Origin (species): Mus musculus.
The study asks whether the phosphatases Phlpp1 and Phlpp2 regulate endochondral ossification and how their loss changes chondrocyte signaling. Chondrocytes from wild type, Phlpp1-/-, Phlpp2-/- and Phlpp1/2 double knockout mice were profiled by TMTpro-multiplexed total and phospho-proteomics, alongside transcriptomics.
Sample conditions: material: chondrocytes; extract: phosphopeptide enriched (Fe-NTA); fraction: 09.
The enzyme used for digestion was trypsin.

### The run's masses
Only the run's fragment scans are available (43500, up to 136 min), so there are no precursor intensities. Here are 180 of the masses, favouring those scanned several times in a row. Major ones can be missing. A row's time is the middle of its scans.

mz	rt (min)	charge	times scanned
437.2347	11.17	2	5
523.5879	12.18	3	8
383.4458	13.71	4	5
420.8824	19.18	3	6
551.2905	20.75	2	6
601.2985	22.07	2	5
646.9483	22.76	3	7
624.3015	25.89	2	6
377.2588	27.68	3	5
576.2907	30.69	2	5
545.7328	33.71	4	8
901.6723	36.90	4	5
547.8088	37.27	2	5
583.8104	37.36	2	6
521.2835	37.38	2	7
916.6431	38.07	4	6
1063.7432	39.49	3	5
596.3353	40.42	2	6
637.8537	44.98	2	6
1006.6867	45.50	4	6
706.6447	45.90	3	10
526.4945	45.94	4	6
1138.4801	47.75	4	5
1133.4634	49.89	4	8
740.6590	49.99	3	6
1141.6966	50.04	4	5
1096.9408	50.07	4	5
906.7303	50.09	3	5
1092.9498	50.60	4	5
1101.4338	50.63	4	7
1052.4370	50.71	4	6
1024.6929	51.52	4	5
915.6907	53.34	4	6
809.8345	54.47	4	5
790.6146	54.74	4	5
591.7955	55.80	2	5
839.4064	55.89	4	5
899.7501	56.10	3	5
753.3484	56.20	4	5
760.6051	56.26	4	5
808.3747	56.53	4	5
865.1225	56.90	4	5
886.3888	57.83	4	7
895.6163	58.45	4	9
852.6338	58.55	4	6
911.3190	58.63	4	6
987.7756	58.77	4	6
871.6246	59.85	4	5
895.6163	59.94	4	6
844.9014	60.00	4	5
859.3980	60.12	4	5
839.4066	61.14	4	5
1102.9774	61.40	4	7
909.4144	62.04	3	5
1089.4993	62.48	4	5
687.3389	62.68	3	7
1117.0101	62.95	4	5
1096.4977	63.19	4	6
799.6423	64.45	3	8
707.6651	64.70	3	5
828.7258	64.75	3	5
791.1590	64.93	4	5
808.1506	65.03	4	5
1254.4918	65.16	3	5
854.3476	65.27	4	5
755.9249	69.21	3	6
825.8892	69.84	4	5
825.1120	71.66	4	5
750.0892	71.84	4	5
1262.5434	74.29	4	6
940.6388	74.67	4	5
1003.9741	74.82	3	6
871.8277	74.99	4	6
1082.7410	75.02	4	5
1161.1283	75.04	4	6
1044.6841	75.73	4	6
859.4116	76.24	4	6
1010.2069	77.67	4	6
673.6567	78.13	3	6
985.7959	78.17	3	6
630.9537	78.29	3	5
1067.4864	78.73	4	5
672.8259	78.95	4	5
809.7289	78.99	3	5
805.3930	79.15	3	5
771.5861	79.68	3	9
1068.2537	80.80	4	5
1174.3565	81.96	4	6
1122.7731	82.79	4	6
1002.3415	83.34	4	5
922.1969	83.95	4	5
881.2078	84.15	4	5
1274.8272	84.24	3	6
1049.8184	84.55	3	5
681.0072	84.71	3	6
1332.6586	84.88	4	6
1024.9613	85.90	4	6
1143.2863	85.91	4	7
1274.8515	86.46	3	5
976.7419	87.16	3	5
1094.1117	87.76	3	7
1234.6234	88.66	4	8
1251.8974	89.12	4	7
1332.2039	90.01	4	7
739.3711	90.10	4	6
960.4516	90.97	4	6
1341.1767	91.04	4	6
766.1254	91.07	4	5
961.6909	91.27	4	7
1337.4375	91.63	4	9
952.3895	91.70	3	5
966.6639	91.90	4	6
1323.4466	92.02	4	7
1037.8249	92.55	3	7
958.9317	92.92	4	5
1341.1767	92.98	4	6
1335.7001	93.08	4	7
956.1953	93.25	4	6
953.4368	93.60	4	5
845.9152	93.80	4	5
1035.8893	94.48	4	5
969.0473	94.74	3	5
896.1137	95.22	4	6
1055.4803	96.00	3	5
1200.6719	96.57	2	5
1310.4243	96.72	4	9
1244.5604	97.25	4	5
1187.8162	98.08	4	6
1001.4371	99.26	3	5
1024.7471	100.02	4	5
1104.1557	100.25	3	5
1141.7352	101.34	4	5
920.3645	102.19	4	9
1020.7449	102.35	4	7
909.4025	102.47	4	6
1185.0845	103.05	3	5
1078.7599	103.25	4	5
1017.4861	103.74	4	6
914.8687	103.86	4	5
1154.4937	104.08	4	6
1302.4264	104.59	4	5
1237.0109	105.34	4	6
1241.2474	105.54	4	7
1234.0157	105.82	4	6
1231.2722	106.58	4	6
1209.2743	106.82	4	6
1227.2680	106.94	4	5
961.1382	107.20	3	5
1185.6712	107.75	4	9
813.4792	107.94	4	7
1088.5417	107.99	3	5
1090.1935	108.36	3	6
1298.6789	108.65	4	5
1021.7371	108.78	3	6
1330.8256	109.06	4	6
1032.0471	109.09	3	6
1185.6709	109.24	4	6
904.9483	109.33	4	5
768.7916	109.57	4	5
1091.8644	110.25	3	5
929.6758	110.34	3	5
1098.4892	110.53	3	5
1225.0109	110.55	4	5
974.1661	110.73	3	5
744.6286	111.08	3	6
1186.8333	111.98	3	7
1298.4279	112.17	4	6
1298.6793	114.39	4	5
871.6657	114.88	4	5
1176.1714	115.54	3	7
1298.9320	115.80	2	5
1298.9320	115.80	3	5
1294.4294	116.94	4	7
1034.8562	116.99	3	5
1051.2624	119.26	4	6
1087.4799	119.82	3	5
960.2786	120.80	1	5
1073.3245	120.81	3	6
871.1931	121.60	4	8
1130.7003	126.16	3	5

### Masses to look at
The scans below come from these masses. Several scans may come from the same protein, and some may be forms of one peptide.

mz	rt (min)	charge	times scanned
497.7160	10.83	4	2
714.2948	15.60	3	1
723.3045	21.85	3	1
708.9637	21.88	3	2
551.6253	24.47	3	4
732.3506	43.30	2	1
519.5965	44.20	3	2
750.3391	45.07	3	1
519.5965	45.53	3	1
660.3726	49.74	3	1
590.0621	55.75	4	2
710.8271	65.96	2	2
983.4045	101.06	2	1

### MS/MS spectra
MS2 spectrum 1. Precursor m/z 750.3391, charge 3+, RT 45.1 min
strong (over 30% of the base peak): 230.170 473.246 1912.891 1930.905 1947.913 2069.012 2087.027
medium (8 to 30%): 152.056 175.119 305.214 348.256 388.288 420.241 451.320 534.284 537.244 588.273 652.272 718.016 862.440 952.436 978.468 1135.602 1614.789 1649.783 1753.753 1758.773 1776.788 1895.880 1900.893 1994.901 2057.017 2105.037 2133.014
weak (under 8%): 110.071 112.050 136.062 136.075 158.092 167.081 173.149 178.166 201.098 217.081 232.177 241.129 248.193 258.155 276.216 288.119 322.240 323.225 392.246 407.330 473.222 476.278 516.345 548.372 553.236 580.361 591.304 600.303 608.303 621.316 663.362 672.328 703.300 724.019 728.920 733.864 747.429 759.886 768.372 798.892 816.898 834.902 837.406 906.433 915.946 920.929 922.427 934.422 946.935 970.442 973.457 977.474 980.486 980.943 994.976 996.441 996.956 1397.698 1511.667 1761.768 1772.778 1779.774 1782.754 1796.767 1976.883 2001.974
Peptide candidates:
- [TMTpro]-DNSS[Phospho]FDK[TMTpro]DDSQM[Oxidation]R - 85%
Protein: a variant or close relative of R3H domain-containing protein 2 (R3hdm2, Q80TM6)
Peak assignments: {"158.09": "y1-NH3", "175.12": "y1", "258.16": "y2-CH4SO", "305.21": "tag ion", "392.25": "a1", "420.24": "b1", "473.25": "y4-CH4SO", "534.28": "b2", "537.24": "y4", "588.27": "y5-CH4SO", "591.30": "y7-H2O^2", "600.30": "y7^2", "621.32": "b3", "652.27": "y5", "703.30": "y6-CH4SO", "837.41": "b5-H3PO4", "952.44": "b6-H3PO4", "1135.60": "y7-CH4SO", "1397.70": "y9-CH4SO", "1614.79": "b9-H3PO4"}

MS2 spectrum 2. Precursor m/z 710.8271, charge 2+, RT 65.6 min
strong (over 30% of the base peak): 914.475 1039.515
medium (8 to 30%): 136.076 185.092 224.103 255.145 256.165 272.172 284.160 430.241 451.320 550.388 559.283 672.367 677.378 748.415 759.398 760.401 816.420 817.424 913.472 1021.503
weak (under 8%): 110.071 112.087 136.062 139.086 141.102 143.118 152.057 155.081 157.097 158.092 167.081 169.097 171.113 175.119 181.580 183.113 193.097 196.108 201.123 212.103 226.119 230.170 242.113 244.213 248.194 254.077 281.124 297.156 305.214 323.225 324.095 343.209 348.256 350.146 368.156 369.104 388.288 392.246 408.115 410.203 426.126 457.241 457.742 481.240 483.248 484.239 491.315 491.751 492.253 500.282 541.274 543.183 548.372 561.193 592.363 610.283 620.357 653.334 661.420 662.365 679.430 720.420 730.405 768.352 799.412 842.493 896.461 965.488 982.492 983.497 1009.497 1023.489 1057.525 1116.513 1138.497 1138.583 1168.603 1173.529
Peptide candidates:
- [Acetyl]-AAVGS[Phospho]PGSLESAPR - 99%
Protein: Queuine tRNA-ribosyltransferase catalytic subunit 1 (Qtrt1, Q9JMA2)
Peak assignments: {"112.09": "imm(R-NH3)", "141.10": "int AP-CO", "143.12": "int AV-CO", "155.08": "int PG", "157.10": "a2", "158.09": "y1-NH3", "167.08": "b2-H2O", "169.10": "int AP", "171.11": "int AV", "175.12": "y1", "183.11": "int SL-H2O", "185.09": "b2", "201.12": "int SL", "224.10": "int PGS-H2O", "242.11": "int PGS", "255.15": "y2-NH3", "256.17": "a3", "272.17": "y2", "284.16": "b3", "324.10": "int VGS[Phospho]", "343.21": "y3", "410.20": "b5-H3PO4", "430.24": "y4", "457.24": "y9^2", "484.24": "int PGSLE", "491.75": "y10-H3PO4^2", "541.27": "y5-H2O", "559.28": "y5", "672.37": "y6", "759.40": "y7", "816.42": "y8", "913.47": "y9", "982.49": "y10-H3PO4", "1039.52": "y11-H3PO4", "1138.58": "y12-H3PO4"}

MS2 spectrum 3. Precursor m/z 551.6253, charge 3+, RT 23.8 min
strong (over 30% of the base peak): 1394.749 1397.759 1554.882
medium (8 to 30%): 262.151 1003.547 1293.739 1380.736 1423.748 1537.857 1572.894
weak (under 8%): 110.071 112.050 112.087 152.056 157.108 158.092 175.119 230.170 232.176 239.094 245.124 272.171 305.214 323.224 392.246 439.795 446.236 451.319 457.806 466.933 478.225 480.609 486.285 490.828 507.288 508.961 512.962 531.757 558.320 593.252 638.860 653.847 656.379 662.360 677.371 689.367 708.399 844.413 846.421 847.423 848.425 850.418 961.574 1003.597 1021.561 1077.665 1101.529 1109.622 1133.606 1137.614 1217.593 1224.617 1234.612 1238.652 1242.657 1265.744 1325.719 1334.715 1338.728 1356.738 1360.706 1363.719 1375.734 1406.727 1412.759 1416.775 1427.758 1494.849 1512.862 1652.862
Peptide candidates:
- [TMTpro]-K[TMTpro]S[Phospho]RDSESR - 90%
Protein: Scaffold attachment factor B1 (Safb, D3YXK2)
Peak assignments: {"112.09": "imm(R-NH3)", "157.11": "y1-H2O", "158.09": "y1-NH3", "175.12": "y1", "245.12": "y2-NH3", "262.15": "y2", "305.21": "tag ion", "478.23": "y4", "593.25": "y5", "1077.67": "b4-H3PO4", "1293.74": "b6-H3PO4", "1652.86": "prec"}

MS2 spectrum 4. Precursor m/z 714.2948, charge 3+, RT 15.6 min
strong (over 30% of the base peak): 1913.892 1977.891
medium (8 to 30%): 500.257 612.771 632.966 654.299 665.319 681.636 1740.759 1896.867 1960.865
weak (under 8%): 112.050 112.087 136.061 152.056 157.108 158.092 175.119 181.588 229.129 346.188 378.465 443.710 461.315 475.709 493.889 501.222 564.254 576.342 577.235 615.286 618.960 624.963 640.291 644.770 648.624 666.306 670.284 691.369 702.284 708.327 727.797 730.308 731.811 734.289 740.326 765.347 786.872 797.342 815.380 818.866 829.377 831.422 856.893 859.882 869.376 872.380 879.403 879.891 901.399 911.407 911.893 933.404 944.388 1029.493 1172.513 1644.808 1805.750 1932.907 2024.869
Peptide candidates:
- [TMTpro]-RDDAS[Phospho]M[Oxidation]DRDDNQM[Oxidation]R - 90%
Protein: R3H domain-containing protein 2 (R3hdm2, Q80TM6)
Peak assignments: {"112.09": "imm(R-NH3)", "157.11": "y1-H2O", "158.09": "y1-NH3", "175.12": "y1", "346.19": "b3^2", "443.71": "y7-CH4SO^2", "461.32": "b1", "475.71": "y7^2", "500.26": "y4-CH4SO", "564.25": "y4", "576.34": "b2", "615.29": "y5-CH4SO", "681.64": "prec-H3PO4^3", "691.37": "b3", "730.31": "y6-CH4SO", "734.29": "y12-H3PO4^2", "740.33": "b10-H3PO4^2", "797.34": "b11-H3PO4^2", "831.42": "b5-H3PO4"}

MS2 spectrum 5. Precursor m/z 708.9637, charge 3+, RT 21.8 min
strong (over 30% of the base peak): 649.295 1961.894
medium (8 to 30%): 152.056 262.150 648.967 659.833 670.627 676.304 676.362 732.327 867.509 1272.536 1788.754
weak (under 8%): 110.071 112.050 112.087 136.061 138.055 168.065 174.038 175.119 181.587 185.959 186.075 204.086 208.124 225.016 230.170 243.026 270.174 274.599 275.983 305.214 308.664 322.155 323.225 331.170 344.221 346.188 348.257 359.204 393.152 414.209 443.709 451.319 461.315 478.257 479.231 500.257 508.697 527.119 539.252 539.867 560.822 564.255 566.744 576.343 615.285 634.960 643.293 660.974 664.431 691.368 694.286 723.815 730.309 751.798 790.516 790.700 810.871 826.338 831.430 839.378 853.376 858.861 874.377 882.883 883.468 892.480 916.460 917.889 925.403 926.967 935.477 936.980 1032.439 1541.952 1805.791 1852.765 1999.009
Against scan 4, this peptide measures about 15.99 Da lighter. Recurring here: scan 4's b1, b2, b3, b3^2, y1 and y4.
Peptide candidates:
- [TMTpro]-RDDAS[Phospho]MDRDDNQM[Oxidation]R - 90%
Protein: R3H domain-containing protein 2 (R3hdm2, Q80TM6)
Peak assignments: {"112.09": "imm(R-NH3)", "175.12": "y1", "305.21": "tag ion", "322.16": "y2", "346.19": "b3^2", "461.32": "b1", "500.26": "y4-CH4SO", "539.25": "b7-H3PO4^2", "564.26": "y4", "576.34": "b2", "615.29": "y5-CH4SO", "676.30": "prec-H3PO4^3", "691.37": "b3", "730.31": "y6-CH4SO", "732.33": "b10-H3PO4^2", "831.43": "b5-H3PO4", "853.38": "b12-H3PO4^2"}

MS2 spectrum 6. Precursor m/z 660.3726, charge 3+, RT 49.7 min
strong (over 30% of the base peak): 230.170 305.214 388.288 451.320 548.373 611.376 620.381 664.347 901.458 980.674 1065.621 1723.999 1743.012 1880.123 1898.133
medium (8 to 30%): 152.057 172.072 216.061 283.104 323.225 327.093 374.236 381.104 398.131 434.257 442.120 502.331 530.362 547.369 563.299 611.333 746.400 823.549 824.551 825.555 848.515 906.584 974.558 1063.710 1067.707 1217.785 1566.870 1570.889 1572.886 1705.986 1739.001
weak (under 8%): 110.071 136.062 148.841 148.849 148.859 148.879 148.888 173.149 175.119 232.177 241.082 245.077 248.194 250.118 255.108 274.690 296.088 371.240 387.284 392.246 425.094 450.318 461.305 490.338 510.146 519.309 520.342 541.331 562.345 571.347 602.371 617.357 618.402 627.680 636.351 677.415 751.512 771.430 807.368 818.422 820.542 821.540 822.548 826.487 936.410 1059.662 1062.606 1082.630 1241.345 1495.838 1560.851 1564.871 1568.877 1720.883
Peptide candidates:
- [TMTpro]-EETPGT[Phospho]PK[TMTpro]K[TMTpro] - 80%
Protein: Translocation protein SEC62 (Sec62, Q8BU14), if the peptide is right
Peak assignments: {"305.21": "tag ion", "434.26": "b1", "451.32": "y1", "563.30": "b2", "636.35": "a3", "664.35": "b3", "818.42": "b5", "901.46": "b6-H3PO4", "980.67": "y3", "1063.71": "y4-H3PO4", "1217.79": "y6-H3PO4"}

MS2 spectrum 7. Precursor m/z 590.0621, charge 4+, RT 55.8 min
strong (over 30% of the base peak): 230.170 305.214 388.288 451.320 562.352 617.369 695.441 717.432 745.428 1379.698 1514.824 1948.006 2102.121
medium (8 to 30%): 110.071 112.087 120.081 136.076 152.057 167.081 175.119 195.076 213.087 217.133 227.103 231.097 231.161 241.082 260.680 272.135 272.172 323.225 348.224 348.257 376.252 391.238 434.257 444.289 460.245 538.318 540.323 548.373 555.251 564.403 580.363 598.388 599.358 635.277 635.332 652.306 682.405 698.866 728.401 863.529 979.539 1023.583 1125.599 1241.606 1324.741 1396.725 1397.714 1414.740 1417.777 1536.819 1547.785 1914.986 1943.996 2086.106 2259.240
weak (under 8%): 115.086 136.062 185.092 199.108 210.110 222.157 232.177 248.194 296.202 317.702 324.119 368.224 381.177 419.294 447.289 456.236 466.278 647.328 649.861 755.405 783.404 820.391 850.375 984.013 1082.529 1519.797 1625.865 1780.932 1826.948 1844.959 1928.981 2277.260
Peptide candidates:
- [TMTpro]-RSS[Phospho]QPPADRDPAPFK[TMTpro] - 70%
- [TMTpro]-RS[Phospho]SQPPADRDPAPFK[TMTpro] - 25%
The fragments leave the site open.
Protein: Cleavage and polyadenylation specificity factor subunit 1 (Cpsf1, Q9EPU4)
Peak assignments for the leading candidate: {"112.09": "imm(R-NH3)", "120.08": "imm(F)", "231.16": "b1^2", "305.21": "tag ion", "348.22": "y3^2", "381.18": "int PPAD", "451.32": "y1", "555.25": "int PADRD", "598.39": "y2", "617.37": "b3-H3PO4", "652.31": "int PPADRD", "695.44": "y3", "698.87": "b10-H3PO4^2", "745.43": "b4-H3PO4", "863.53": "y5", "1125.60": "b8-H3PO4", "1396.73": "b10-H3PO4", "1417.78": "y10", "1514.82": "y11", "1625.87": "y12-NH3"}

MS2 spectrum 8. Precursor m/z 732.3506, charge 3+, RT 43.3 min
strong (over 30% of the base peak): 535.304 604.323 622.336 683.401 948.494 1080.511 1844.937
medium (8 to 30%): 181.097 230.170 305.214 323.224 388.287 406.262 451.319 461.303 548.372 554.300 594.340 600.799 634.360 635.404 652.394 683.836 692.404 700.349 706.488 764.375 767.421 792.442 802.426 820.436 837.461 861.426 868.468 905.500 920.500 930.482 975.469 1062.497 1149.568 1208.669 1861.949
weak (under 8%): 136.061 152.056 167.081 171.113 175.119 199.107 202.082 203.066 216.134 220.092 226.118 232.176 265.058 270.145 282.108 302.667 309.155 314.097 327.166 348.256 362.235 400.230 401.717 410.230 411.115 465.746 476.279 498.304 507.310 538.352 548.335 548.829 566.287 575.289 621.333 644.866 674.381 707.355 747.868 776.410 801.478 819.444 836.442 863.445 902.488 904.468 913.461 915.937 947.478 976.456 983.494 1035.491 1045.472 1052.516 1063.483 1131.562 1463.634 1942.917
Peptide candidates:
- [TMTpro]-TESPTQPS[Phospho]DTDK[TMTpro]NS - 99%
Protein: U3 small nucleolar RNA-associated protein 15 homolog (Utp15, Q8C7V3)
Peak assignments: {"202.08": "y2-H2O", "203.07": "y2-NH3", "220.09": "y2", "305.21": "tag ion", "309.16": "int PTQ-H2O", "327.17": "int PTQ", "406.26": "b1", "507.31": "a2", "535.30": "b2", "575.29": "y8-H3PO4^2", "594.34": "a3", "604.32": "b3-H2O", "622.34": "b3", "652.39": "y3", "767.42": "y4", "792.44": "a5", "802.43": "b5-H2O", "820.44": "b5", "868.47": "y5", "920.50": "a6", "930.48": "b6-H2O", "948.49": "b6", "983.49": "y6", "1052.52": "y7-H3PO4", "1149.57": "y8-H3PO4"}

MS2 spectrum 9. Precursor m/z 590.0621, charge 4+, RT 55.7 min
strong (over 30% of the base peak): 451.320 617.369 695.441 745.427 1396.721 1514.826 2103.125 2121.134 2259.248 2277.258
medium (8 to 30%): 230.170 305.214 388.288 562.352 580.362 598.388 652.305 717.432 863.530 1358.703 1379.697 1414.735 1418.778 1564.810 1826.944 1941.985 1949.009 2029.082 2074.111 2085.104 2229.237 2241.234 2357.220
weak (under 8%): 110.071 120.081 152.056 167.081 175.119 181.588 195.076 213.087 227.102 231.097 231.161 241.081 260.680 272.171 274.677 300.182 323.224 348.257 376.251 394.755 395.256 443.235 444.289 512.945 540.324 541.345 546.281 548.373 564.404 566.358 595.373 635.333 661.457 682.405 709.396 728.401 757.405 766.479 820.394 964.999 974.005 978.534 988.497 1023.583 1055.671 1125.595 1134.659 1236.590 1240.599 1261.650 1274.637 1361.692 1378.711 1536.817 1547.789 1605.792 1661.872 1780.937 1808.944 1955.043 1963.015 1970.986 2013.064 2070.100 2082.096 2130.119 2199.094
Peptide candidates:
- [TMTpro]-RSS[Phospho]QPPADRDPAPFK[TMTpro] - 90%
- [TMTpro]-RS[Phospho]SQPPADRDPAPFK[TMTpro] - 10%
The fragments leave the site open.
Protein: Cleavage and polyadenylation specificity factor subunit 1 (Cpsf1, Q9EPU4)
Peak assignments for the leading candidate: {"120.08": "imm(F)", "231.16": "b1^2", "274.68": "b2^2", "305.21": "tag ion", "451.32": "y1", "598.39": "y2", "617.37": "b3-H3PO4", "652.31": "int PPADRD", "695.44": "y3", "709.40": "y10^2", "745.43": "b4-H3PO4", "766.48": "y4", "863.53": "y5", "1125.60": "b8-H3PO4", "1134.66": "y7", "1396.72": "b10-H3PO4", "1514.83": "y11", "1564.81": "b12-H3PO4", "1661.87": "b13-H3PO4", "1808.94": "b14-H3PO4", "2357.22": "prec"}

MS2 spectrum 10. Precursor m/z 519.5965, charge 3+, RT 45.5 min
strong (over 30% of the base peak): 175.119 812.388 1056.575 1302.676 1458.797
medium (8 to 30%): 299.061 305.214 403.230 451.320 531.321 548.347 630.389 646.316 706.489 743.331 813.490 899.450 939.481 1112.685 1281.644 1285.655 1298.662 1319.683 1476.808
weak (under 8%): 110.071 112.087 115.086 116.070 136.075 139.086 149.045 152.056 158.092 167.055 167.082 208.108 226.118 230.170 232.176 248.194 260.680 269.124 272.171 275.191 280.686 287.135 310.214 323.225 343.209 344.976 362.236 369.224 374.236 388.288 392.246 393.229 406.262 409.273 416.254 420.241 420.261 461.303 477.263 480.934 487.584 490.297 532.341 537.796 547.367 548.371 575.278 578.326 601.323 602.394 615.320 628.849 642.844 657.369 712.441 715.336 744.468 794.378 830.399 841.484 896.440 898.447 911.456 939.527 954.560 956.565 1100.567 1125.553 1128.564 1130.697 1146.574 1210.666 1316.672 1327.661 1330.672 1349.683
Peptide candidates:
- [TMTpro]-SRVPS[Phospho]AGDVER - 99%
Protein: Isoform 2 of Mitochondrial import receptor subunit TOM34 (Tomm34, Q9CYG7-2) (or a close relative)
Peak assignments: {"112.09": "imm(R-NH3)", "158.09": "y1-NH3", "175.12": "y1", "287.14": "y2-NH3", "305.21": "tag ion", "392.25": "b1", "403.23": "y3", "531.32": "b2-NH3", "548.35": "b2", "575.28": "y5", "578.33": "b9-H3PO4^2", "630.39": "b3-NH3", "642.84": "b10-H3PO4^2", "646.32": "y6", "715.34": "y7-H3PO4", "744.47": "b4", "812.39": "y8-H3PO4", "813.49": "b5-H3PO4", "1056.58": "b8-H3PO4"}

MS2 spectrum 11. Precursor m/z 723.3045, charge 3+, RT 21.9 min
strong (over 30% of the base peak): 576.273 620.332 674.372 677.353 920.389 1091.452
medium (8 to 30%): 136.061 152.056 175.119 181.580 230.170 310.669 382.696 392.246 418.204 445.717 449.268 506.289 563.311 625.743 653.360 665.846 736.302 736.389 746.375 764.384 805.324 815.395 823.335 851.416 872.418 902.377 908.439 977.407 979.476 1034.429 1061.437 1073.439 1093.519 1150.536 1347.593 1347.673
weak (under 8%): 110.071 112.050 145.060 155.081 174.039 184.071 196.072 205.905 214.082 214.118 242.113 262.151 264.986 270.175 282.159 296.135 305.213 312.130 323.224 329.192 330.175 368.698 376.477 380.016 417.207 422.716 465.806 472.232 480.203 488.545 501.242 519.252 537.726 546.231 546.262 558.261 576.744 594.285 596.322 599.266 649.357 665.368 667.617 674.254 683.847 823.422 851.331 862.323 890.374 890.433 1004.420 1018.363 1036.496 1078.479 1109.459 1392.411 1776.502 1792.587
Peptide candidates:
- [TMTpro]-SGGGGGSSGAGGGPSC[Carbamidomethyl]GTSS[Phospho]SR - 50%
- [TMTpro]-SGGGGGSSGAGGGPSC[Carbamidomethyl]GTS[Phospho]SSR - 45%
The fragments leave the site open.
Protein: Signal peptidase complex subunit 2 (Spcs2, Q9CYN2)
Peak assignments for the leading candidate: {"145.06": "int GS", "155.08": "int GP", "175.12": "y1", "242.11": "int GPS", "262.15": "y2", "305.21": "tag ion", "392.25": "b1", "418.20": "y4-H3PO4", "449.27": "b2", "506.29": "b3", "519.25": "y5-H3PO4", "546.23": "y12-H3PO4^2", "563.31": "b4", "576.27": "y6-H3PO4", "620.33": "b5", "649.36": "a6", "674.25": "y6", "677.35": "b6", "736.30": "y7-H3PO4", "736.39": "a7", "746.38": "b7-H2O", "764.38": "b7", "823.34": "y8-H3PO4", "823.42": "a8", "851.42": "b8", "890.43": "b9-H2O", "908.44": "b9", "920.39": "y9-H3PO4", "977.41": "y10-H3PO4", "979.48": "b10", "1018.36": "y9", "1034.43": "y11-H3PO4", "1036.50": "b11", "1091.45": "y12-H3PO4", "1093.52": "b12", "1150.54": "b13"}

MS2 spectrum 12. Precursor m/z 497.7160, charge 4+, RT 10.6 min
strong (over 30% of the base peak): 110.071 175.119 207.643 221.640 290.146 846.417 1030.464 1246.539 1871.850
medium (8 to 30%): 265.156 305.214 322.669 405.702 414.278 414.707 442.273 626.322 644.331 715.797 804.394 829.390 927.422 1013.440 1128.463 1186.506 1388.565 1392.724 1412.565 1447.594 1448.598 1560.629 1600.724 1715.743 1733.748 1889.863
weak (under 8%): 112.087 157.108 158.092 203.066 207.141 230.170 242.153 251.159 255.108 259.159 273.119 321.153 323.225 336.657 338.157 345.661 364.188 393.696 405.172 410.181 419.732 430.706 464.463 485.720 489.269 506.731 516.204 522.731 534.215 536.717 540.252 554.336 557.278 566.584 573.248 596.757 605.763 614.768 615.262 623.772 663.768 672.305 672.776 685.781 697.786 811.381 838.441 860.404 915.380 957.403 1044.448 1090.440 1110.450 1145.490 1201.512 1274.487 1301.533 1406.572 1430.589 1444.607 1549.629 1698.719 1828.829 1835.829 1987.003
Peptide candidates:
- [TMTpro]-HSDTDS[Phospho]DRREDDR - 99%
Protein: Translocation protein SEC62 (Sec62, Q8BU14)
Peak assignments: {"110.07": "imm(H)", "112.09": "imm(R-NH3)", "157.11": "y1-H2O", "158.09": "y1-NH3", "175.12": "y1", "203.07": "int SD", "221.64": "b1^2", "265.16": "b2^2", "273.12": "y2-NH3", "290.15": "y2", "305.21": "tag ion", "321.15": "y7^3", "322.67": "b3^2", "336.66": "y5-H2O^2", "345.66": "y5^2", "364.19": "b4-H2O^2", "405.17": "y3", "414.28": "a1", "414.71": "y6-H2O^2", "430.71": "b5^2", "442.27": "b1", "516.20": "y4-H2O", "522.73": "b7-H3PO4^2", "534.22": "y4", "557.28": "int DRRE", "573.25": "y9-H3PO4^2", "623.77": "y10-H3PO4^2", "626.32": "b3-H2O", "644.33": "b3", "672.31": "y5-H2O", "829.39": "y6-NH3", "846.42": "y6", "860.40": "b5", "1030.46": "y8-H3PO4", "1044.45": "b7-H3PO4", "1145.49": "y9-H3PO4", "1246.54": "y10-H3PO4", "1448.60": "y12-H3PO4", "1600.72": "b11-H3PO4", "1715.74": "b12-H3PO4"}

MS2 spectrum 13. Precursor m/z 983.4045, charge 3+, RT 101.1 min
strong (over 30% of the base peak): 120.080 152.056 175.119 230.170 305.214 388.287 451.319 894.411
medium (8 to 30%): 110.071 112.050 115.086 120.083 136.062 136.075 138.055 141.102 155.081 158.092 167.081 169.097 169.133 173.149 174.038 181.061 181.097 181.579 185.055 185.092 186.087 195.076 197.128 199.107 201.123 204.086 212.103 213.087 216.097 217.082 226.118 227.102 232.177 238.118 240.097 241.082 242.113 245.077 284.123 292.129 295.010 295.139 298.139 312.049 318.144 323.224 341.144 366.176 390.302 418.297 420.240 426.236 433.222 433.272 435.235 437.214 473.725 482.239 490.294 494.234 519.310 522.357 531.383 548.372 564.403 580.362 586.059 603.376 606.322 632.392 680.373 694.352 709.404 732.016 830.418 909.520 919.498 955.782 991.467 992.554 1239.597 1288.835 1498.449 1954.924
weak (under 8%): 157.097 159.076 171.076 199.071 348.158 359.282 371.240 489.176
Peptide candidates: no confident match

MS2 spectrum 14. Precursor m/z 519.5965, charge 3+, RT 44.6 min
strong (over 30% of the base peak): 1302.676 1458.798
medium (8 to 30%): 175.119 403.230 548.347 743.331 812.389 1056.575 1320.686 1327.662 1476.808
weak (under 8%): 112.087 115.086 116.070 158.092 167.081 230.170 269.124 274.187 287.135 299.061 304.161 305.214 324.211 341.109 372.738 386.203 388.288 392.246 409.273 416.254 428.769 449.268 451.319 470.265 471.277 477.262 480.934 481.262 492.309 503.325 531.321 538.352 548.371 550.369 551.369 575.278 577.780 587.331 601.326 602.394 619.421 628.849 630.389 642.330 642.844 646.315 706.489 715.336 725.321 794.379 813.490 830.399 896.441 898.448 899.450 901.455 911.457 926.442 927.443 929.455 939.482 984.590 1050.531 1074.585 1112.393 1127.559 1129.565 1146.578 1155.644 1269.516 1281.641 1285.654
Same precursor as scan 10. Recurring here: that scan's b1, b2, y1, y3, y5 and y6.
Peptide candidates:
- [TMTpro]-SRVPS[Phospho]AGDVER - 99%
Protein: Isoform 2 of Mitochondrial import receptor subunit TOM34 (Tomm34, Q9CYG7-2) (or a close relative)
Peak assignments: {"112.09": "imm(R-NH3)", "158.09": "y1-NH3", "175.12": "y1", "287.14": "y2-NH3", "304.16": "y2", "305.21": "tag ion", "324.21": "b3^2", "372.74": "b4^2", "386.20": "y3-NH3", "392.25": "b1", "403.23": "y3", "471.28": "b7-H3PO4^2", "531.32": "b2-NH3", "548.35": "b2", "575.28": "y5", "577.78": "b8^2", "619.42": "a3", "630.39": "b3-NH3", "642.84": "b10-H3PO4^2", "646.32": "y6", "715.34": "y7-H3PO4", "812.39": "y8-H3PO4", "813.49": "b5-H3PO4", "1056.58": "b8-H3PO4", "1155.64": "b9-H3PO4"}

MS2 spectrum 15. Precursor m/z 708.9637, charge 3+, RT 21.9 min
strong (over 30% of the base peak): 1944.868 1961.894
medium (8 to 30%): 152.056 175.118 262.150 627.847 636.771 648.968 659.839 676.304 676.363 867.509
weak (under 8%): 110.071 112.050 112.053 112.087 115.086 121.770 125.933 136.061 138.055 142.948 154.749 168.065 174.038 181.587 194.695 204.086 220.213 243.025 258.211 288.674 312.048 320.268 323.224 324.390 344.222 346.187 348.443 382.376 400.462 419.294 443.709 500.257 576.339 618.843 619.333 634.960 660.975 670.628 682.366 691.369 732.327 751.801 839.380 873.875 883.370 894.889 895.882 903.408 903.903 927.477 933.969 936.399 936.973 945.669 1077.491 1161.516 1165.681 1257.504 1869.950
Same precursor as scan 5 and at about the same time. Shared peaks include scan 5's b2, b3, b3^2 and y1.
Peptide candidates:
- [TMTpro]-RDDAS[Phospho]MDRDDNQM[Oxidation]R - 85%
Protein: R3H domain-containing protein 2 (R3hdm2, Q80TM6)
Peak assignments: {"112.09": "imm(R-NH3)", "175.12": "y1", "288.67": "b2^2", "346.19": "b3^2", "500.26": "y4-CH4SO", "576.34": "b2", "676.30": "prec-H3PO4^3", "691.37": "b3", "732.33": "b10-H3PO4^2", "1077.49": "b7-H3PO4"}

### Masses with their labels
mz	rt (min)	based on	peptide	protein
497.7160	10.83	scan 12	[TMTpro]-HSDTDS[Phospho]DRREDDR	Sec62
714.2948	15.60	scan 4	[TMTpro]-RDDAS[Phospho]M[Oxidation]DRDDNQM[Oxidation]R	R3hdm2
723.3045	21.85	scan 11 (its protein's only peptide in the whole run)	[TMTpro]-SGGGGGSSGAGGGPSC[Carbamidomethyl]GTSS[Phospho]SR (site uncertain)	Spcs2 (rests on one peptide)
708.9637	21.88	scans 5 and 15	[TMTpro]-RDDAS[Phospho]MDRDDNQM[Oxidation]R	R3hdm2
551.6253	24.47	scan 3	[TMTpro]-K[TMTpro]S[Phospho]RDSESR	Safb
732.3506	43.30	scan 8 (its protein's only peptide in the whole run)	[TMTpro]-TESPTQPS[Phospho]DTDK[TMTpro]NS	Utp15 (rests on one peptide)
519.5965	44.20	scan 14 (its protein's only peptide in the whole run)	[TMTpro]-SRVPS[Phospho]AGDVER	Tomm34 (or a close relative) (rests on one peptide)
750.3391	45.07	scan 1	[TMTpro]-DNSS[Phospho]FDK[TMTpro]DDSQM[Oxidation]R	a variant or close relative of R3hdm2
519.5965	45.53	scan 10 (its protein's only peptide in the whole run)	[TMTpro]-SRVPS[Phospho]AGDVER	Tomm34 (or a close relative) (rests on one peptide)
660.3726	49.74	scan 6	[TMTpro]-EETPGT[Phospho]PK[TMTpro]K[TMTpro] (uncertain)	Sec62, if the peptide is right
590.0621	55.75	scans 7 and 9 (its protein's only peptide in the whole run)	[TMTpro]-RSS[Phospho]QPPADRDPAPFK[TMTpro] (site uncertain)	Cpsf1 (rests on one peptide)
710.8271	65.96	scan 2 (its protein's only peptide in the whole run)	[Acetyl]-AAVGS[Phospho]PGSLESAPR	Qtrt1 (rests on one peptide)
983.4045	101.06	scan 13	unlabelled	-

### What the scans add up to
- Scans 1, 4, 5 and 15: 2 peptides of R3H domain-containing protein 2 (R3hdm2, Q80TM6) or of its close relatives.